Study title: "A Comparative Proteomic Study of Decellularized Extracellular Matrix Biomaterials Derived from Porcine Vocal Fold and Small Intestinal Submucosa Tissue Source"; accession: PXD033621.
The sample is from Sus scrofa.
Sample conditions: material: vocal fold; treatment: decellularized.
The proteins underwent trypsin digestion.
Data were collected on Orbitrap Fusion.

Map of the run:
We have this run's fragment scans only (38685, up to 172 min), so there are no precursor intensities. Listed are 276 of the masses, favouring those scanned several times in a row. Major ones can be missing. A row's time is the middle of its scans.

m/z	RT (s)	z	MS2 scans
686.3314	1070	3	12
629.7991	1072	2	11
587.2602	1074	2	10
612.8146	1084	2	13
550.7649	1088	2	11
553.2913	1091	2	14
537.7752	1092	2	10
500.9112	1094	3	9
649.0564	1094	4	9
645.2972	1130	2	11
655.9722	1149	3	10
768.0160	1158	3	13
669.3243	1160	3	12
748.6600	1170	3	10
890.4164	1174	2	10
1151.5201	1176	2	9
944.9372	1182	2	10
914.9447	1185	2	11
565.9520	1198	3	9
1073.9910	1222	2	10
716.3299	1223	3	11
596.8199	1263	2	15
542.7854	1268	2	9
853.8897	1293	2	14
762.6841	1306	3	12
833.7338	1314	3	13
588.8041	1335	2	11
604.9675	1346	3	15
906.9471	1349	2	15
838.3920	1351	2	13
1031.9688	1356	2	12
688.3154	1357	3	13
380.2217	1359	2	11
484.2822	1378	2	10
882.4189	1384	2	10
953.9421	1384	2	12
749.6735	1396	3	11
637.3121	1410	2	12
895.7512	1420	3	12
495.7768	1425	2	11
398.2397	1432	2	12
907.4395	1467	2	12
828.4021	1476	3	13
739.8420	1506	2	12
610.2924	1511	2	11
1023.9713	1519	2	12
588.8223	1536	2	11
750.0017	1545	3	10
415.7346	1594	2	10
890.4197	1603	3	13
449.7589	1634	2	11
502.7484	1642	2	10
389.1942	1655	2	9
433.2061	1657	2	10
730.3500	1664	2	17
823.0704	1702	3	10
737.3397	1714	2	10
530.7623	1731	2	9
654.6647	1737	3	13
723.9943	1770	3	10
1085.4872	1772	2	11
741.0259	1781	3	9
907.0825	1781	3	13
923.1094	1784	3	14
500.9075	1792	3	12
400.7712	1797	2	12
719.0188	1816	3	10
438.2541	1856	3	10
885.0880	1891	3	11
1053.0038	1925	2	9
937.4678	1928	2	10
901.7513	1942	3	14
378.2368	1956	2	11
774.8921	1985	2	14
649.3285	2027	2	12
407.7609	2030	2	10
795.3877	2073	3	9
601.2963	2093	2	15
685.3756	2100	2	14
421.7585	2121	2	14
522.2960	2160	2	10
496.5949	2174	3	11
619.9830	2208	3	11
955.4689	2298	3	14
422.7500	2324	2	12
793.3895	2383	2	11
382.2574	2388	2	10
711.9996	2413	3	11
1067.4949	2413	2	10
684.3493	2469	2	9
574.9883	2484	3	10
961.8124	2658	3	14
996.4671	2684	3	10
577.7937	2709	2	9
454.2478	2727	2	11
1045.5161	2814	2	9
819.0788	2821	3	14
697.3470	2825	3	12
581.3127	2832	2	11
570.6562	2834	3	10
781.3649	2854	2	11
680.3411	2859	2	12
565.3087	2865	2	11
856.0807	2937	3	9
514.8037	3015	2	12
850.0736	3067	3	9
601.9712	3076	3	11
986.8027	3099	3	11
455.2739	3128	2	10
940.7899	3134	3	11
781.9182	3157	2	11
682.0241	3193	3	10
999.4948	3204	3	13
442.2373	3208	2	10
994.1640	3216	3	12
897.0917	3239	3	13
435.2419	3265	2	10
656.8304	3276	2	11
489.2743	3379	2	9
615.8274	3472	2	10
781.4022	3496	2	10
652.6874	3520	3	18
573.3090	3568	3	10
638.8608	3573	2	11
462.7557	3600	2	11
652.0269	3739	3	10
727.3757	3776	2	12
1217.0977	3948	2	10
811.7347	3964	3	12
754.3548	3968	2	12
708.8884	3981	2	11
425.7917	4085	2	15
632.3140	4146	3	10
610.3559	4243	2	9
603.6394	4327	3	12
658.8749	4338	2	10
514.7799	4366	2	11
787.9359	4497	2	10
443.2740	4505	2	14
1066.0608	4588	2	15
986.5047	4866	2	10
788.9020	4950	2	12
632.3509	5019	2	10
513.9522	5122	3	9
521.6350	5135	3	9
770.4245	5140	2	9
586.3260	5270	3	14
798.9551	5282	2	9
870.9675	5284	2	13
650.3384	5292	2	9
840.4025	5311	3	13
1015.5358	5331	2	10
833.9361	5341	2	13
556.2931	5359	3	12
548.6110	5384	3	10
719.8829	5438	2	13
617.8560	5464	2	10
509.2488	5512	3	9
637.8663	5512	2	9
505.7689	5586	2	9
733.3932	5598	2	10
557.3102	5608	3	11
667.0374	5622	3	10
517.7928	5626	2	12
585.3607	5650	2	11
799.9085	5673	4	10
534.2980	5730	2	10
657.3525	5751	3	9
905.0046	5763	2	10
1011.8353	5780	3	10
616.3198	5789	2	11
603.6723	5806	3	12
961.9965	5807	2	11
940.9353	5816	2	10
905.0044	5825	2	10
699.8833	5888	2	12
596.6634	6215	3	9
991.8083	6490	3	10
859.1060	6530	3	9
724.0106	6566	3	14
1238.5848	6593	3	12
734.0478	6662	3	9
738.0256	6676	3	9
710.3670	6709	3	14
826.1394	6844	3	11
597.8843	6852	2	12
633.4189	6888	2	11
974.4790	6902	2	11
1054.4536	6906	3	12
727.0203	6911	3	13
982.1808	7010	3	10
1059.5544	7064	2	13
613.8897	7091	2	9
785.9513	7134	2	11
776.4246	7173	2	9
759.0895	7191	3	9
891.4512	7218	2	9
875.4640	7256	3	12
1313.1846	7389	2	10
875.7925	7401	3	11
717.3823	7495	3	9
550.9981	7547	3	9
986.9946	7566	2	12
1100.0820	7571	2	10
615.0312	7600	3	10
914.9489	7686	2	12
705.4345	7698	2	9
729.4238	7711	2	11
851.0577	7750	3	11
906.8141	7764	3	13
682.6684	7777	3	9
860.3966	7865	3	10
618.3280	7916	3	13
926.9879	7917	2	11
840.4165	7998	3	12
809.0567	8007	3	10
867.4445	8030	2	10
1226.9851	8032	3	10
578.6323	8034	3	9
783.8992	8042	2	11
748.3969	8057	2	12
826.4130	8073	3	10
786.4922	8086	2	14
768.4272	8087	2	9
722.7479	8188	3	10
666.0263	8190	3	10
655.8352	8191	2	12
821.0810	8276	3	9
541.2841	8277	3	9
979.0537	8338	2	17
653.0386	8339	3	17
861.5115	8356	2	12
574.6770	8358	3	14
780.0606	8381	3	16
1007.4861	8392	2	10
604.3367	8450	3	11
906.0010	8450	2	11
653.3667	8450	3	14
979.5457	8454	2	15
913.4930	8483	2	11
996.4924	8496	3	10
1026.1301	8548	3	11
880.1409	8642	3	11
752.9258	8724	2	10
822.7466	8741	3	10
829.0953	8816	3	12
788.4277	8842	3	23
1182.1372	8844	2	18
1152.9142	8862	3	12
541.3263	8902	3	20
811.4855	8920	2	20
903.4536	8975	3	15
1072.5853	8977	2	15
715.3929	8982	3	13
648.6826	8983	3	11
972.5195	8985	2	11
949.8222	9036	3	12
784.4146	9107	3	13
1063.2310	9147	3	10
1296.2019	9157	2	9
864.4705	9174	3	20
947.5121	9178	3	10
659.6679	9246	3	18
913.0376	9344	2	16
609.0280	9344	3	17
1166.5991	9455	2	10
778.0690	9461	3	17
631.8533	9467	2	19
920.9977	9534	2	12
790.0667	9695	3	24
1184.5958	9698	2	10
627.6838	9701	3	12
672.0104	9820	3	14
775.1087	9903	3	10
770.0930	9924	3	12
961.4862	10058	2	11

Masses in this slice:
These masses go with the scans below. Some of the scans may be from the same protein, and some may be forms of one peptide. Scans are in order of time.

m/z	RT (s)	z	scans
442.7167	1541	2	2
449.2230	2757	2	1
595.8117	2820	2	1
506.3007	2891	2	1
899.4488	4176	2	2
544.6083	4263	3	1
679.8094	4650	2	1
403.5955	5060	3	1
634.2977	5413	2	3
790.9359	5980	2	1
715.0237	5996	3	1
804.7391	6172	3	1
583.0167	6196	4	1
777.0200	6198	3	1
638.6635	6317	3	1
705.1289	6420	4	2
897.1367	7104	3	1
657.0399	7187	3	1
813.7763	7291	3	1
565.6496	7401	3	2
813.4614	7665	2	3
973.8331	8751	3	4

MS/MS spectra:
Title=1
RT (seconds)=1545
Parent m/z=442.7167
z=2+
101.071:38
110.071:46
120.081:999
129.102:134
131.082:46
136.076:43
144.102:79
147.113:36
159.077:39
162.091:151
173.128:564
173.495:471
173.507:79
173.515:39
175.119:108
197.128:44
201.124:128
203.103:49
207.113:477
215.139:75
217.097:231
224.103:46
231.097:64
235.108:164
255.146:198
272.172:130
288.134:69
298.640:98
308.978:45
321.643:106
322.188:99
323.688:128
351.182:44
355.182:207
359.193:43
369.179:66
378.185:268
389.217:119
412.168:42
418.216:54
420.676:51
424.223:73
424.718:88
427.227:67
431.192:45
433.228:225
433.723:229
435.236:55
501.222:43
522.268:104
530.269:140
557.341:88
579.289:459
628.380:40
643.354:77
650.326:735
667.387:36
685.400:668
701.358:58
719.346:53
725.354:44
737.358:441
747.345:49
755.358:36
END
Fragment matches:
  175.12 y1 +R
  272.17 y2 +P
  435.24 y3 +Y
  522.27 y4 +S
  579.29 y5 +G
  650.33 y6 +A
  737.36 y7 +S
  369.18 y7^2+
  235.11 b2 +FS
  255.15 y2-NH3
  719.35 y7-H2O
  217.10 b2-H2O
  288.13 b3-H2O
  207.11 a2
  131.08 int. SA-CO
  159.08 int. SA
  120.08 F immonium
  136.08 Y immonium
Peptide matches:
- FSAGSYPR 99%
From: Syncollin (A0A8D0Q5S0)

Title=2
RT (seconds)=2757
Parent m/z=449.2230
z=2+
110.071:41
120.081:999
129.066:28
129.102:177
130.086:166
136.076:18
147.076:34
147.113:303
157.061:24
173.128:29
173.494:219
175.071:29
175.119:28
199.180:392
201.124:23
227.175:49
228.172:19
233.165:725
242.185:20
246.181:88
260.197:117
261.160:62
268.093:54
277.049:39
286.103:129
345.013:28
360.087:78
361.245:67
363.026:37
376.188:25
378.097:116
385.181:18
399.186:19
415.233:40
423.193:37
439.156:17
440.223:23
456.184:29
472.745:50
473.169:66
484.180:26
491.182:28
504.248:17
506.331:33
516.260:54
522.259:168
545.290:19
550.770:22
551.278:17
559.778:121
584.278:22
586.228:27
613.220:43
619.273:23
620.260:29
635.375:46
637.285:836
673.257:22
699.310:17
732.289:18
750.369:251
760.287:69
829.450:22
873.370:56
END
Fragment matches:
  147.11 y1 +K
  260.20 y2 +L
  361.25 y3 +T
  522.26 y4 +C[+58.0055]
  637.29 y5 +D
  750.37 y6 +I
  261.16 b2 +FI
  376.19 b3 +D
  129.10 y1-H2O
  130.09 y1-NH3
  242.19 y2-H2O
  504.25 y4-H2O
  619.27 y5-H2O
  620.26 y5-NH3
  233.17 a2
  277.05 int. DC[+58.0055]
  360.09 int. DC[+58.0055]T-H2O
  378.10 int. DC[+58.0055]T
  491.18 int. IDC[+58.0055]T
  120.08 F immonium
Peptide matches:
- FIDC[+58.0055]TLK 99%
From: BBSome complex member BBS5 (KLHL41, A0A8D0JKT1)

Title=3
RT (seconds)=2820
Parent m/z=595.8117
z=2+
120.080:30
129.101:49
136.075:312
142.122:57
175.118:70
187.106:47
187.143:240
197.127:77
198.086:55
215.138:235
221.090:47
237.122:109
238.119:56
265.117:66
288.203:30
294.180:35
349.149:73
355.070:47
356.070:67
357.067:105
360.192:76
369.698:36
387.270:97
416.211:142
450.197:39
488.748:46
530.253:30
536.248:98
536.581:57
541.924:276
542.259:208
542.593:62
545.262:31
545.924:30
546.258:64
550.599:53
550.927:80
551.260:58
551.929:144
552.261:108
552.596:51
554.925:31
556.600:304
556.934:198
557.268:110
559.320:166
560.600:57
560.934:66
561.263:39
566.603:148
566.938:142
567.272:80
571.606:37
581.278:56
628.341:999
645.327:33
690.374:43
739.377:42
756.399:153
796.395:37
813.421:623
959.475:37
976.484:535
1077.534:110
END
Fragment matches: nothing assigned
Peptide matches: not identified

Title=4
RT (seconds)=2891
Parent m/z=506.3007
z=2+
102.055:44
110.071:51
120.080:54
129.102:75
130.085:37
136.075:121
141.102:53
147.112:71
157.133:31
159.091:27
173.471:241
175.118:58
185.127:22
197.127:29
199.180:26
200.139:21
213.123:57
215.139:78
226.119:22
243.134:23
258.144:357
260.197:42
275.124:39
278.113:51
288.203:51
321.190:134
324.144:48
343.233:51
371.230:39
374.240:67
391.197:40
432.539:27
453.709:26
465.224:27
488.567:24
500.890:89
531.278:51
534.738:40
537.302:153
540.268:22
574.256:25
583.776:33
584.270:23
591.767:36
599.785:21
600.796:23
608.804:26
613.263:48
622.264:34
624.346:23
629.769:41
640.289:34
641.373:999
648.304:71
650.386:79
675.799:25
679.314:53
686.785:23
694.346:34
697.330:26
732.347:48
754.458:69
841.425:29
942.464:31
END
Fragment matches:
  175.12 y1 +R
  288.20 y2 +I
  641.37 y5 +PQQ
  321.19 y5^2+
  754.46 y6 +I
  258.14 b3 +SGL
  371.23 b4 +I
  624.35 y5-NH3
  343.23 a4
Peptide matches:
- SGLIPQQIR 85%
From: Vigilin (A0A8D1FML4)

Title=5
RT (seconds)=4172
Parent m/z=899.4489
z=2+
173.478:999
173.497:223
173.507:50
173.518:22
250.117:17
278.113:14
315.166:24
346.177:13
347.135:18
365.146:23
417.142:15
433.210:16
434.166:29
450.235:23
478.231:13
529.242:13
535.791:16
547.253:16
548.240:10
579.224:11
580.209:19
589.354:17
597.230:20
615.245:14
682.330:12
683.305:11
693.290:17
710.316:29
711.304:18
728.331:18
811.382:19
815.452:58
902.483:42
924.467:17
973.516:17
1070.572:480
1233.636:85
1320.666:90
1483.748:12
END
Fragment matches:
  589.35 y5
  815.45 y7 +PE
  902.48 y8 +S
  973.52 y9 +A
  1070.57 y10 +P
  535.79 y10^2+
  1233.64 y11 +Y
  1320.67 y12 +S
  1483.75 y13 +Y
  315.17 b3 +ISN
  478.23 b4 +Y
  728.33 b6 +SY
  547.25 b5-H2O
  548.24 b5-NH3
  710.32 b6-H2O
  711.30 b6-NH3
  450.24 a4
  347.14 int. SNY-H2O
  365.15 int. SNY
Peptide matches:
- ISNYSYPASPESIELK 99%
From: ATP synthase F(0) complex subunit 8 (MT-ATP8, Q35914)

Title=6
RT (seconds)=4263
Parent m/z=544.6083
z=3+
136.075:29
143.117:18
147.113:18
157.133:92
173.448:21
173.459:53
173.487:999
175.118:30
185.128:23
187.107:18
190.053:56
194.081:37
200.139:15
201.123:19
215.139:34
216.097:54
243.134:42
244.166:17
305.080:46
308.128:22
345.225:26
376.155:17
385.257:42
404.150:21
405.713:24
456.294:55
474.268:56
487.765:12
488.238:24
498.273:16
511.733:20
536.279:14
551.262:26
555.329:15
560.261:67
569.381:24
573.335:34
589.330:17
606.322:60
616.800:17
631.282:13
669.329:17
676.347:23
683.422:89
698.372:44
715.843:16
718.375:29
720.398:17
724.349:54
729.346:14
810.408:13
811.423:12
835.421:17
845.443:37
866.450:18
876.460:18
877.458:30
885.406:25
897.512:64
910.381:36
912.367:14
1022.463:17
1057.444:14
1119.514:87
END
Fragment matches:
  147.11 y1 +K
  308.13 y2 +C[+58.0055]
  669.33 y5 +FTL
  885.41 y7 +TD
  1022.46 y8 +H
  511.73 y8^2+
  1119.51 y9 +P
  560.26 y9^2+
  616.80 y10^2+ +L
  724.35 y12^2+ +TN
  185.13 b2 +AL
  551.26 y9-H2O^2+
  157.13 a2
Peptide matches:
- ALTNLPHTDFTLC[+58.0055]K 99%
From: Eukaryotic translation initiation factor 3 subunit K (EIF3K, A0A8D1GBI6)

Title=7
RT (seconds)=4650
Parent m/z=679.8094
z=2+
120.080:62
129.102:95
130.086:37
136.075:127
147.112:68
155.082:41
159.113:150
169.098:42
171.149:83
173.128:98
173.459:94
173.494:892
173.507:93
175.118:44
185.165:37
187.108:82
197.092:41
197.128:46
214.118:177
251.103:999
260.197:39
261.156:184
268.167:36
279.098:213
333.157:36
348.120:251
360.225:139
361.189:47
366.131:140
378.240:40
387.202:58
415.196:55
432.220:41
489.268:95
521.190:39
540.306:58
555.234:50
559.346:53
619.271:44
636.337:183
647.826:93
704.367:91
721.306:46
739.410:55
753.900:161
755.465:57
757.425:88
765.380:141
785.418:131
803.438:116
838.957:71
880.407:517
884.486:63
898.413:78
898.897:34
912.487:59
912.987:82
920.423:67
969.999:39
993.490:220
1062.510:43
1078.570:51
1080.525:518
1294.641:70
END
Fragment matches:
  147.11 y1 +K
  261.16 y2 +N
  360.23 y3 +V
  489.27 y4 +E
  636.34 y5 +F
  765.38 y6 +E
  880.41 y7 +D
  993.49 y8 +L
  1080.53 y9 +S
  279.10 b2 +DY
  366.13 b3 +S
  129.10 y1-H2O
  130.09 y1-NH3
  1062.51 y9-H2O
  348.12 b3-H2O
  251.10 a2
  214.12 int. VN
  521.19 int. DEFE
  120.08 F immonium
  136.08 Y immonium
Peptide matches:
- DYSLDEFEVNK 99%
From: Myoferlin (MYOF, A0A8D1DCJ4)

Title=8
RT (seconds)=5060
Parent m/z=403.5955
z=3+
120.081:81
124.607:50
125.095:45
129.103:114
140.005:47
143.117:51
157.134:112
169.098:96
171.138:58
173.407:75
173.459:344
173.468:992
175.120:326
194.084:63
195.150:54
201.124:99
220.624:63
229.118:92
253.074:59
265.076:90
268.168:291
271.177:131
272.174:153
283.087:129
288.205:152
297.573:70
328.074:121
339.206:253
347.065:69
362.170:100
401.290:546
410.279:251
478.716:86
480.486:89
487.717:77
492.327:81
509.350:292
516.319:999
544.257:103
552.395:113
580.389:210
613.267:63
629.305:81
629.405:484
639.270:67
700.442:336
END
Fragment matches:
  175.12 y1 +R
  288.21 y2 +L
  401.29 y3 +L
  516.32 y4 +D
  629.41 y5 +L
  700.44 y6 +A
  410.28 b4
  509.35 b5 +V
  580.39 b6 +A
  271.18 y2-NH3
  492.33 b5-NH3
  552.40 a6
  169.10 int. PA
  268.17 int. PAV
  339.21 int. PAVA
Peptide matches:
- KLPAVALDLLR 99%
From: MYB binding protein 1a (MYBBP1A, A0A8D1UDT0)

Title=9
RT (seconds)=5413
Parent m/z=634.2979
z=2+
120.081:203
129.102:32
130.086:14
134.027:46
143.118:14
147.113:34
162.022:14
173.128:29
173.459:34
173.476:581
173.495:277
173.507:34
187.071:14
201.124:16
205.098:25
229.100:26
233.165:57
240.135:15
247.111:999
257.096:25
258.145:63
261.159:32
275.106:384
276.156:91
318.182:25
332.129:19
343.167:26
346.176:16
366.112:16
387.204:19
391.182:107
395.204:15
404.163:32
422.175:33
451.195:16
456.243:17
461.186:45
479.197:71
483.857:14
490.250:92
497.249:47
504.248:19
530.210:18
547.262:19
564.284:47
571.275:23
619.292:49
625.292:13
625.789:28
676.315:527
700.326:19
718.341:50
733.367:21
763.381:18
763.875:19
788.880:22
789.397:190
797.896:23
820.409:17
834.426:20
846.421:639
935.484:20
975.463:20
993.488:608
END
Fragment matches:
  147.11 y1 +K
  276.16 y2 +E
  391.18 y3 +D
  490.25 y4 +V
  619.29 y5 +E
  676.32 y6 +G
  789.40 y7 +L
  395.20 y7^2+
  846.42 y8 +G
  993.49 y9 +F
  497.25 y9^2+
  275.11 b2 +C[+58.0055]L
  422.18 b3 +F
  479.20 b4 +G
  129.10 y1-H2O
  130.09 y1-NH3
  258.15 y2-H2O
  257.10 b2-H2O
  404.16 b3-H2O
  461.19 b4-H2O
  134.03 a1
  247.11 a2
  625.29 prec-H2O^2+
  625.79 prec-NH3^2+
  187.07 int. GE
  205.10 int. FG
  233.17 int. LF-CO
  261.16 int. LF
  318.18 int. LFG
  120.08 F immonium
Peptide matches:
- C[+58.0055]LFGLGEVDEK 99%
From: BBSome complex member BBS5 (KLHL41, A0A8D0JKT1)

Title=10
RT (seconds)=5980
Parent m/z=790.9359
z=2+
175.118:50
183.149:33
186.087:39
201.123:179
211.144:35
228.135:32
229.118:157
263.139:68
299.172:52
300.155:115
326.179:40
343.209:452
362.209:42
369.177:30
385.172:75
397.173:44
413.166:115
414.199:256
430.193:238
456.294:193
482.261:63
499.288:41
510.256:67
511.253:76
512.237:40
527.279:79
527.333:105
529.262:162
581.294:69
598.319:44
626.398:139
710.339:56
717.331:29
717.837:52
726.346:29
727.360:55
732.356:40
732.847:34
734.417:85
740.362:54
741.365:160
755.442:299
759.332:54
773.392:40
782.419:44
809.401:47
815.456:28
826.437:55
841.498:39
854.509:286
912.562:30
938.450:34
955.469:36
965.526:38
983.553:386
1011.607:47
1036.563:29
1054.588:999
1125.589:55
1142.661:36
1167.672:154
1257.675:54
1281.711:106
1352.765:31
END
Fragment matches:
  175.12 y1 +R
  343.21 y3 +PA
  456.29 y4 +I
  527.33 y5 +A
  626.40 y6 +V
  755.44 y7 +E
  854.51 y8 +V
  983.55 y9 +E
  1054.59 y10 +A
  1167.67 y11 +I
  1281.71 y12 +N
  1352.77 y13 +A
  229.12 b2 +DL
  300.16 b3 +A
  414.20 b4 +N
  527.28 b5 +I
  598.32 b6 +A
  727.36 b7 +E
  826.44 b8 +V
  955.47 b9 +E
  1125.59 b11 +VA
  326.18 y3-NH3
  965.53 y9-H2O
  1036.56 y10-H2O
  397.17 b4-NH3
  510.26 b5-NH3
  581.29 b6-NH3
  710.34 b7-NH3
  809.40 b8-NH3
  938.45 b9-NH3
  201.12 a2
  499.29 a5
  782.42 prec-NH3^2+
  183.15 int. IP-CO
  186.09 int. AN
  211.14 int. IP
  228.14 int. NI
  299.17 int. LAN
Peptide matches:
- DLANIAEVEVAIPAR 99%
From: Vigilin (A0A8D1FML4)

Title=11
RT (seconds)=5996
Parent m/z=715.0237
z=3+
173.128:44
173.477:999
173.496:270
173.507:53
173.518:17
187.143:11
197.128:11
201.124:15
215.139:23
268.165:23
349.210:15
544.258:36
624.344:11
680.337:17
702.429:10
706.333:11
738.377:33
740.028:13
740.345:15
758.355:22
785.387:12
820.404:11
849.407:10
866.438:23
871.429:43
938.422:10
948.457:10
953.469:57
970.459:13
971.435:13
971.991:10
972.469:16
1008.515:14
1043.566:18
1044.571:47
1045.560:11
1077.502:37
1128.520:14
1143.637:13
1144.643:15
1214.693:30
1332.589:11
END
Fragment matches:
  349.21 y3 +TTK
  624.34 y5 +FQ
  738.38 y6 +N
  866.44 y7 +Q
  953.47 y8 +S
  971.99 y16^2+
  201.12 b2 +SL
  948.46 b8
  1077.50 b9 +E
  849.41 y7-NH3
  173.13 a2
Peptide matches:
- SLFEKEVDELSQNFQTTK 90%
From: Niban 1/2/3 domain-containing protein (A0A8D0MTK6)

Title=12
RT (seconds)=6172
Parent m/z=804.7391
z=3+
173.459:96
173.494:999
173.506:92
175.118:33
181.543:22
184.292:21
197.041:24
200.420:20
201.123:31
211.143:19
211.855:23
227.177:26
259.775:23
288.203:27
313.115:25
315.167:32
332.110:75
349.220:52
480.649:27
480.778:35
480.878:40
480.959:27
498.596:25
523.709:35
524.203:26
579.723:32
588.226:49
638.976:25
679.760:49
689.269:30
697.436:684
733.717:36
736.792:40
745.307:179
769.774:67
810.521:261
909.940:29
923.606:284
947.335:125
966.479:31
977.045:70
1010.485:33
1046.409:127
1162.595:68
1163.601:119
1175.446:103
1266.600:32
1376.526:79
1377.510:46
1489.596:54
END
Fragment matches:
  175.12 y1 +R
  288.20 y2 +L
  697.44 y7
  349.22 y7^2+
  810.52 y8 +L
  923.61 y9 +L
  947.34 b8
  1046.41 b9 +V
  523.71 b9^2+
  1175.45 b10 +E
  588.23 b10^2+
  1376.53 b12 +SN
  1489.60 b13 +L
  745.31 b13^2+
  679.76 b12-H2O^2+
  736.79 b13-NH3^2+
  211.14 int. LP
  227.18 int. LL
  315.17 int. SNL
Peptide matches:
- DRENDSDDVESNLLLPAGIALR 90%
From: Myoferlin (MYOF, A0A8D1DCJ4)

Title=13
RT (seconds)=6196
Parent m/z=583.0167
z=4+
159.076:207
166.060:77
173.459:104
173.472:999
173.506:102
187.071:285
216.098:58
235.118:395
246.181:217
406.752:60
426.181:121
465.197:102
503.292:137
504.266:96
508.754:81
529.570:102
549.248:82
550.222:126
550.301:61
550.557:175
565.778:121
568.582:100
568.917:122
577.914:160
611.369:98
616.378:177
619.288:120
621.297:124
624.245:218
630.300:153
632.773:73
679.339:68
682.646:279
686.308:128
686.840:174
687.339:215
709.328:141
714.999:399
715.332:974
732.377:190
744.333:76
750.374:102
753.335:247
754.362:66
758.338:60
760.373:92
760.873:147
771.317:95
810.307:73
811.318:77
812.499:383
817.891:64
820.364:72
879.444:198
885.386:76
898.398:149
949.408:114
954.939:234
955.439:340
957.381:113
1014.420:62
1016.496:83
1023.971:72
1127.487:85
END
Fragment matches:
  246.18 y2 +VK
  504.27 y4 +EE
  619.29 y5 +D
  732.38 y6 +L
  879.44 y7 +F
  1016.50 y8 +H
  508.75 y8^2+
  565.78 y9^2+ +N
  630.30 y10^2+ +E
  686.84 y11^2+ +L
  760.37 y12^2+ +F
  817.89 y13^2+ +D
  898.40 y14^2+ +C[+58.0055]
  954.94 y15^2+ +L
  682.65 y16^3+ +H
  715.00 y17^3+ +P
  753.34 y18^3+ +D
  187.07 b2 +AD
  810.31 b7
  957.38 b8 +F
  621.30 y10-H2O^2+
  159.08 a2
  624.25 int. PHLC[+58.0055]D
  771.32 int. PHLC[+58.0055]DF
  687.34 y11^2+ iso1
  715.33 y17^3+ iso1
  760.87 y12^2+ iso1
  955.44 y15^2+ iso1
Peptide matches:
- ADPHLC[+58.0055]DFLENHFLDEEVK 99%
From: Ferritin (A0A4X1VYT5)

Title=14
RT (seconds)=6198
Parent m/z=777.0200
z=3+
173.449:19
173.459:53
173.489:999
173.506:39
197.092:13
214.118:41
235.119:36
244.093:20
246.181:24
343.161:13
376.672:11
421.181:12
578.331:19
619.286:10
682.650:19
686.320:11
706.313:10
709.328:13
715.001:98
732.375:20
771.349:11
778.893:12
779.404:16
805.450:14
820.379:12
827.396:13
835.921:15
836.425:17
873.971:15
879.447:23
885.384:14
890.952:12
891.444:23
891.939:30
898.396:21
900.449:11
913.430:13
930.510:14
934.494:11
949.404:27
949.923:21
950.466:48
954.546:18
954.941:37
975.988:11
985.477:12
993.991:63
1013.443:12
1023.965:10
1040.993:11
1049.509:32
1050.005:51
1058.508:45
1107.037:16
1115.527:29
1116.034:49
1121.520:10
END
The same neutral mass as scan 13, at another charge and at about the same time. Recurring here: scan 13's y2, y5, y6, y7, y14^2+, y15^2+, y16^3+ and y17^3+.
Fragment matches:
  246.18 y2 +VK
  619.29 y5 +DEE
  732.38 y6 +L
  879.45 y7 +F
  898.40 y14^2+
  954.94 y15^2+ +L
  682.65 y16^3+ +H
  715.00 y17^3+ +P
  421.18 b4
  771.35 prec-NH3^3+
Peptide matches:
- ADPHLC[+58.0055]DFLENHFLDEEVK 90%
From: Ferritin (A0A4X1VYT5)

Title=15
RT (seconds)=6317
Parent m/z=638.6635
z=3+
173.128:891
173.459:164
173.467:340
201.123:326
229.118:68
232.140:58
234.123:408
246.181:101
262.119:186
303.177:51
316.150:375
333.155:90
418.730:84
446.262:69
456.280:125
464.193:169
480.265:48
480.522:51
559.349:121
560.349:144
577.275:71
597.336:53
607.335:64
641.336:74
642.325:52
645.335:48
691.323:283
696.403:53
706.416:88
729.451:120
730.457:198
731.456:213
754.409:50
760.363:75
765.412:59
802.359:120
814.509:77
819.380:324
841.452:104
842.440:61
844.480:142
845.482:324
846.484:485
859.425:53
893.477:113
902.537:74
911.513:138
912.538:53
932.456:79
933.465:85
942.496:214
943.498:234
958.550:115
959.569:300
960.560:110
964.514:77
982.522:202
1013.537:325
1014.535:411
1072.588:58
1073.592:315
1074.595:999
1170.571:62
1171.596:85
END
Fragment matches:
  232.14 y2 +GR
  303.18 y3 +A
  464.19 y4 +C[+58.0055]
  577.28 y5 +L
  691.32 y6 +N
  819.38 y7 +Q
  932.46 y8 +I
  696.40 b7
  982.52 b11
  802.36 y7-NH3
  607.34 b6-H2O
  765.41 b8-H2O
  893.48 b10-H2O
  964.51 b11-H2O
  933.47 y8 iso1
Peptide matches:
- TPAILEASAGAIQNLC[+58.0055]AGR 90%
From: Catenin delta 1 (CTNND1, A0A5G2QJC4)

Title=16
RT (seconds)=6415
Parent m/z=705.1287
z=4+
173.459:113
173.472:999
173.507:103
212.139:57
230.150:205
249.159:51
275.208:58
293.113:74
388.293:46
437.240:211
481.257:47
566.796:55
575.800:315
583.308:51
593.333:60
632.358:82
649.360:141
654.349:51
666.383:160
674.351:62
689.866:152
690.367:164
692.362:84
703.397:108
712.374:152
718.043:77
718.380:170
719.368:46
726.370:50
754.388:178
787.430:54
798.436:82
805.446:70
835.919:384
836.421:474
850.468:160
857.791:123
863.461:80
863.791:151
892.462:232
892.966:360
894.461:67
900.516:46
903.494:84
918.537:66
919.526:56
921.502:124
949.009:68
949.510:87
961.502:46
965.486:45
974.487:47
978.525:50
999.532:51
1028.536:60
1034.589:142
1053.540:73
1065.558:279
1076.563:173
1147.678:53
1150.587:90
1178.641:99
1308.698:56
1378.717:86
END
Fragment matches:
  275.21 y2 +KK
  388.29 y3 +I
  632.36 y5 +ED
  703.40 y6 +A
  850.47 y7 +F
  978.53 y8 +Q
  1065.56 y9 +S
  1178.64 y10 +L
  654.35 y11^2+ +E
  1378.72 y12 +A
  689.87 y12^2+
  754.39 y13^2+ +E
  835.92 y14^2+ +Y
  892.46 y15^2+ +L
  949.01 y16^2+ +I
  999.53 y17^2+ +T
  1076.56 y19^2+ +PG
  718.04 y19^3+
  863.46 y23^3+
  230.15 b2 +TK
  666.38 b6
  921.50 b9 +PGT
  1034.59 b10 +I
  1147.68 b11 +L
  961.50 y8-NH3
  481.26 y8-NH3^2+
  212.14 b2-H2O
  649.36 b6-NH3
  903.49 b9-H2O
  293.11 int. YE
  437.24 int. PPLE
  690.37 y12^2+ iso1
  718.38 y19^3+ iso1
  836.42 y14^2+ iso1
  863.79 y23^3+ iso1
  892.97 y15^2+ iso1
  949.51 y16^2+ iso1
Peptide matches:
- TKPPLEPGTILYEAELSQFAEDIKK 99%
From: Niban 1/2/3 domain-containing protein (A0A8D0MTK6)

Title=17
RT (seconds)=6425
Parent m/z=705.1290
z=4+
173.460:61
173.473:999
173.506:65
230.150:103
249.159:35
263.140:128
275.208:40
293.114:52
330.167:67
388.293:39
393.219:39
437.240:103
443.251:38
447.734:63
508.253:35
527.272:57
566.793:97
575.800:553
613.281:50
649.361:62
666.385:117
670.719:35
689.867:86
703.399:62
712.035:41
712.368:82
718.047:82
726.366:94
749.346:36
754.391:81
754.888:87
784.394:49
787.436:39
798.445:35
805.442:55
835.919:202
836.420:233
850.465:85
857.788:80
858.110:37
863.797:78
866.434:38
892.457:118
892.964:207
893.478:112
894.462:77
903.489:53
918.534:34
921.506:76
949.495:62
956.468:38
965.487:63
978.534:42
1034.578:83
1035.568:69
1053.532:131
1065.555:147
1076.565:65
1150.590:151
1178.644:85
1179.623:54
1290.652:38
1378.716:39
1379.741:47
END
Same precursor as scan 16 and at about the same time. Recurring here: that scan's y10, y12, y12^2+, y13^2+, y14^2+, y15^2+, y19^2+ and y19^3+.
Fragment matches:
  275.21 y2 +KK
  388.29 y3 +I
  703.40 y6 +AED
  850.47 y7 +F
  978.53 y8 +Q
  1065.56 y9 +S
  1178.64 y10 +L
  1378.72 y12 +AE
  689.87 y12^2+
  754.39 y13^2+ +E
  835.92 y14^2+ +Y
  892.46 y15^2+ +L
  1076.57 y19^2+
  718.05 y19^3+
  230.15 b2 +TK
  666.39 b6
  921.51 b9 +PGT
  1034.58 b10 +I
  1290.65 y11-NH3
  649.36 b6-NH3
  903.49 b9-H2O
  330.17 int. ELS
  437.24 int. PPLE
  754.89 y13^2+ iso1
  836.42 y14^2+ iso1
  892.96 y15^2+ iso1
Peptide matches:
- TKPPLEPGTILYEAELSQFAEDIKK 99%
From: Niban 1/2/3 domain-containing protein (A0A8D0MTK6)

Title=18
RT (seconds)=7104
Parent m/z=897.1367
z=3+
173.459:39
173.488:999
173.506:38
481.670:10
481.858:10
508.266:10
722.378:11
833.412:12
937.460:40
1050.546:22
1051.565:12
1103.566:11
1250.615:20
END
Compared with scan 16, this peptide measures about 128.10 Da lighter. Moved by the same mass: scan 16's y7 to 722.38 (y6 here), y9 to 937.46 (y8 here), y10 to 1050.55 (y9 here), y12 to 1250.62 (y11 here).
Fragment matches:
  722.38 y6
  937.46 y8 +SQ
  1050.55 y9 +L
  1250.62 y11 +AE
  833.41 y7-NH3
Peptide matches:
- TKPPLEPGTILYEAELSQFAEDIK 60%
From: Niban 1/2/3 domain-containing protein (A0A8D0MTK6), if the peptide is right

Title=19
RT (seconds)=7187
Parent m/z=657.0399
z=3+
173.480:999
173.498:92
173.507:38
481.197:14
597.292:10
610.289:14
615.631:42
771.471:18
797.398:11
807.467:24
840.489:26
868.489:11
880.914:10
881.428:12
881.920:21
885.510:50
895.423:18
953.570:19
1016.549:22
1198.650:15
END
Fragment matches:
  771.47 y7
  885.51 y8 +N
  1016.55 y9 +M
  840.49 b7
  953.57 b8 +L
  1198.65 b10 +MN
  868.49 y8-NH3
Peptide matches:
- LKELLDQLMNLPLDSVK 90%
From: Niban 1/2/3 domain-containing protein (A0A8D0MTK6)

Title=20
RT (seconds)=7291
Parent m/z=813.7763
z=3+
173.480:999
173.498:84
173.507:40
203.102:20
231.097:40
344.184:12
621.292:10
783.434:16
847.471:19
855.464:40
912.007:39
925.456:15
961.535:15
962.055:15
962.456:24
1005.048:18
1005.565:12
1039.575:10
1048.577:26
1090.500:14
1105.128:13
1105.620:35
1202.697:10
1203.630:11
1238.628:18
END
Fragment matches:
  1202.70 y10
  783.43 y13^2+ +PEH
  855.46 y15^2+ +GS
  912.01 y16^2+ +L
  961.54 y17^2+ +V
  1005.05 y18^2+ +S
  1048.58 y19^2+ +S
  1105.13 y20^2+ +L
  231.10 b2 +TE
  344.18 b3 +L
  1039.58 y19-H2O^2+
  203.10 a2
Peptide matches:
- TELSSVLGSPEHLELFLLAQQK 90%
From: MYB binding protein 1a (MYBBP1A, A0A8D1UDT0)

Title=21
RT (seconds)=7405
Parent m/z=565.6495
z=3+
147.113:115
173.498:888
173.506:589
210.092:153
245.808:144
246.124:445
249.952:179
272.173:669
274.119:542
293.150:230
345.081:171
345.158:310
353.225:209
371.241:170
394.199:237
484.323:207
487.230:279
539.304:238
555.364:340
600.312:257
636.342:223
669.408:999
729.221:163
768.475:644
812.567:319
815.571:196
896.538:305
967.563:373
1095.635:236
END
Fragment matches:
  272.17 y2 +PR
  371.24 y3 +V
  484.32 y4 +L
  555.36 y5 +A
  669.41 y6 +N
  768.48 y7 +V
  896.54 y8 +Q
  967.56 y9 +A
  1095.64 y10 +Q
  274.12 b2 +SW
  345.16 b3 +A
  487.23 b5 +AA
  600.31 b6 +I
  246.12 a2
Peptide matches:
- SWAAAIQAQVNALVPR 99%
From: Alpha-1-syntrophin (SNTA1, A0A8D1HFF0)

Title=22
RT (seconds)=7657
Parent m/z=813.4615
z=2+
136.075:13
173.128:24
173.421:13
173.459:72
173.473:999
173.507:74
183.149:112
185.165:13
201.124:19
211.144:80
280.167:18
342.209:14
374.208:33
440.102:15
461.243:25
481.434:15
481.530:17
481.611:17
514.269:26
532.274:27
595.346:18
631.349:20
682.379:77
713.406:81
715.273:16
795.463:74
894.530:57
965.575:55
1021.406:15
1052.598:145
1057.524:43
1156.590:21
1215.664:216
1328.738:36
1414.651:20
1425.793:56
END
Fragment matches:
  595.35 y5
  682.38 y6 +S
  795.46 y7 +L
  894.53 y8 +V
  965.58 y9 +A
  1052.60 y10 +S
  1215.66 y11 +Y
  1328.74 y12 +I
  1425.79 y13 +P
  713.41 y13^2+
  201.12 b2 +VT
  280.17 b3-H2O
  173.13 a2
  374.21 int. PIY
  461.24 int. PIYS
  532.27 int. PIYSA
  631.35 int. PIYSAV
  136.08 Y immonium
Peptide matches:
- VTPIYSAVLSSFLTK 99%
From: MYB binding protein 1a (MYBBP1A, A0A8D1UDT0)

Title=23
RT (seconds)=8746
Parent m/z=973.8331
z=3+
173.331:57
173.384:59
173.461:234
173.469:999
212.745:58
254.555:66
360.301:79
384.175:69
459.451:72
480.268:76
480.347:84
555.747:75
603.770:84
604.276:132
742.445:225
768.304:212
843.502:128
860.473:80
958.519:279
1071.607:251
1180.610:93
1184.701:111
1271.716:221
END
Fragment matches:
  742.45 y8
  843.50 y9 +T
  958.52 y10 +D
  1071.61 y11 +I
  1184.70 y12 +I
  1271.72 y13 +S
  768.30 b6
Peptide matches:
- FM[+15.9949]C[+58.0055]AQLPNQVLESISIIDTPGILSGAK 90%
From: EH domain containing 2 (EHD2, A0A8D0QZ29)

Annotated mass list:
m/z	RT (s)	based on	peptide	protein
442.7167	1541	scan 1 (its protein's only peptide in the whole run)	FSAGSYPR	Syncollin (A0A8D0Q5S0) (rests on one peptide)
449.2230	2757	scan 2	FIDC[+58.0055]TLK	KLHL41
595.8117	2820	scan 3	unknown	-
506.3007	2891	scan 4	SGLIPQQIR	Vigilin (A0A8D1FML4)
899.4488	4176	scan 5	ISNYSYPASPESIELK	MT-ATP8
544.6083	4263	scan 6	ALTNLPHTDFTLC[+58.0055]K	EIF3K
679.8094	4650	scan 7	DYSLDEFEVNK	MYOF
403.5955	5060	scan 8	KLPAVALDLLR	MYBBP1A
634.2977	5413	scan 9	C[+58.0055]LFGLGEVDEK	KLHL41
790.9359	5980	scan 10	DLANIAEVEVAIPAR	Vigilin (A0A8D1FML4)
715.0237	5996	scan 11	SLFEKEVDELSQNFQTTK	Niban 1/2/3 domain-containing protein (A0A8D0MTK6)
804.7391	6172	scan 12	DRENDSDDVESNLLLPAGIALR	MYOF
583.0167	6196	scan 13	ADPHLC[+58.0055]DFLENHFLDEEVK	Ferritin (A0A4X1VYT5)
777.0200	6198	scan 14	ADPHLC[+58.0055]DFLENHFLDEEVK	Ferritin (A0A4X1VYT5)
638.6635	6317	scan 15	TPAILEASAGAIQNLC[+58.0055]AGR	CTNND1
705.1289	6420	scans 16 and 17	TKPPLEPGTILYEAELSQFAEDIKK	Niban 1/2/3 domain-containing protein (A0A8D0MTK6)
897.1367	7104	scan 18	TKPPLEPGTILYEAELSQFAEDIK (uncertain)	Niban 1/2/3 domain-containing protein (A0A8D0MTK6), if the peptide is right
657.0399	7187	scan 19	LKELLDQLMNLPLDSVK	Niban 1/2/3 domain-containing protein (A0A8D0MTK6)
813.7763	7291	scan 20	TELSSVLGSPEHLELFLLAQQK	MYBBP1A
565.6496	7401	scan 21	SWAAAIQAQVNALVPR	SNTA1
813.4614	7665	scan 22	VTPIYSAVLSSFLTK	MYBBP1A
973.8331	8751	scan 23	FM[+15.9949]C[+58.0055]AQLPNQVLESISIIDTPGILSGAK	EHD2

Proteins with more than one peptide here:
- Scans 2 and 9: 2 peptides of BBSome complex member BBS5 (KLHL41, A0A8D0JKT1). These scans cover residues 374-380 and 731-741 of its 948 residues.
- Scans 4 and 10: 2 peptides of Vigilin (A0A8D1FML4). These scans cover residues 70-78 and 702-716 of its 1354 residues.
- Scans 7 and 12: 2 peptides of Myoferlin (MYOF, A0A8D1DCJ4). These scans cover residues 335-356 and 1704-1714 of its 2182 residues.
- Scans 8, 20 and 22: 3 peptides of MYB binding protein 1a (MYBBP1A, A0A8D1UDT0). These scans cover residues 207-228, 267-277 and 1006-1020 of its 1530 residues.
- Scans 11, 16, 17 and 19: 3 peptides of Niban 1/2/3 domain-containing protein (A0A8D0MTK6). These scans cover residues 61-85, 367-384 and 389-405 of its 934 residues. Scan 18 may belong here too.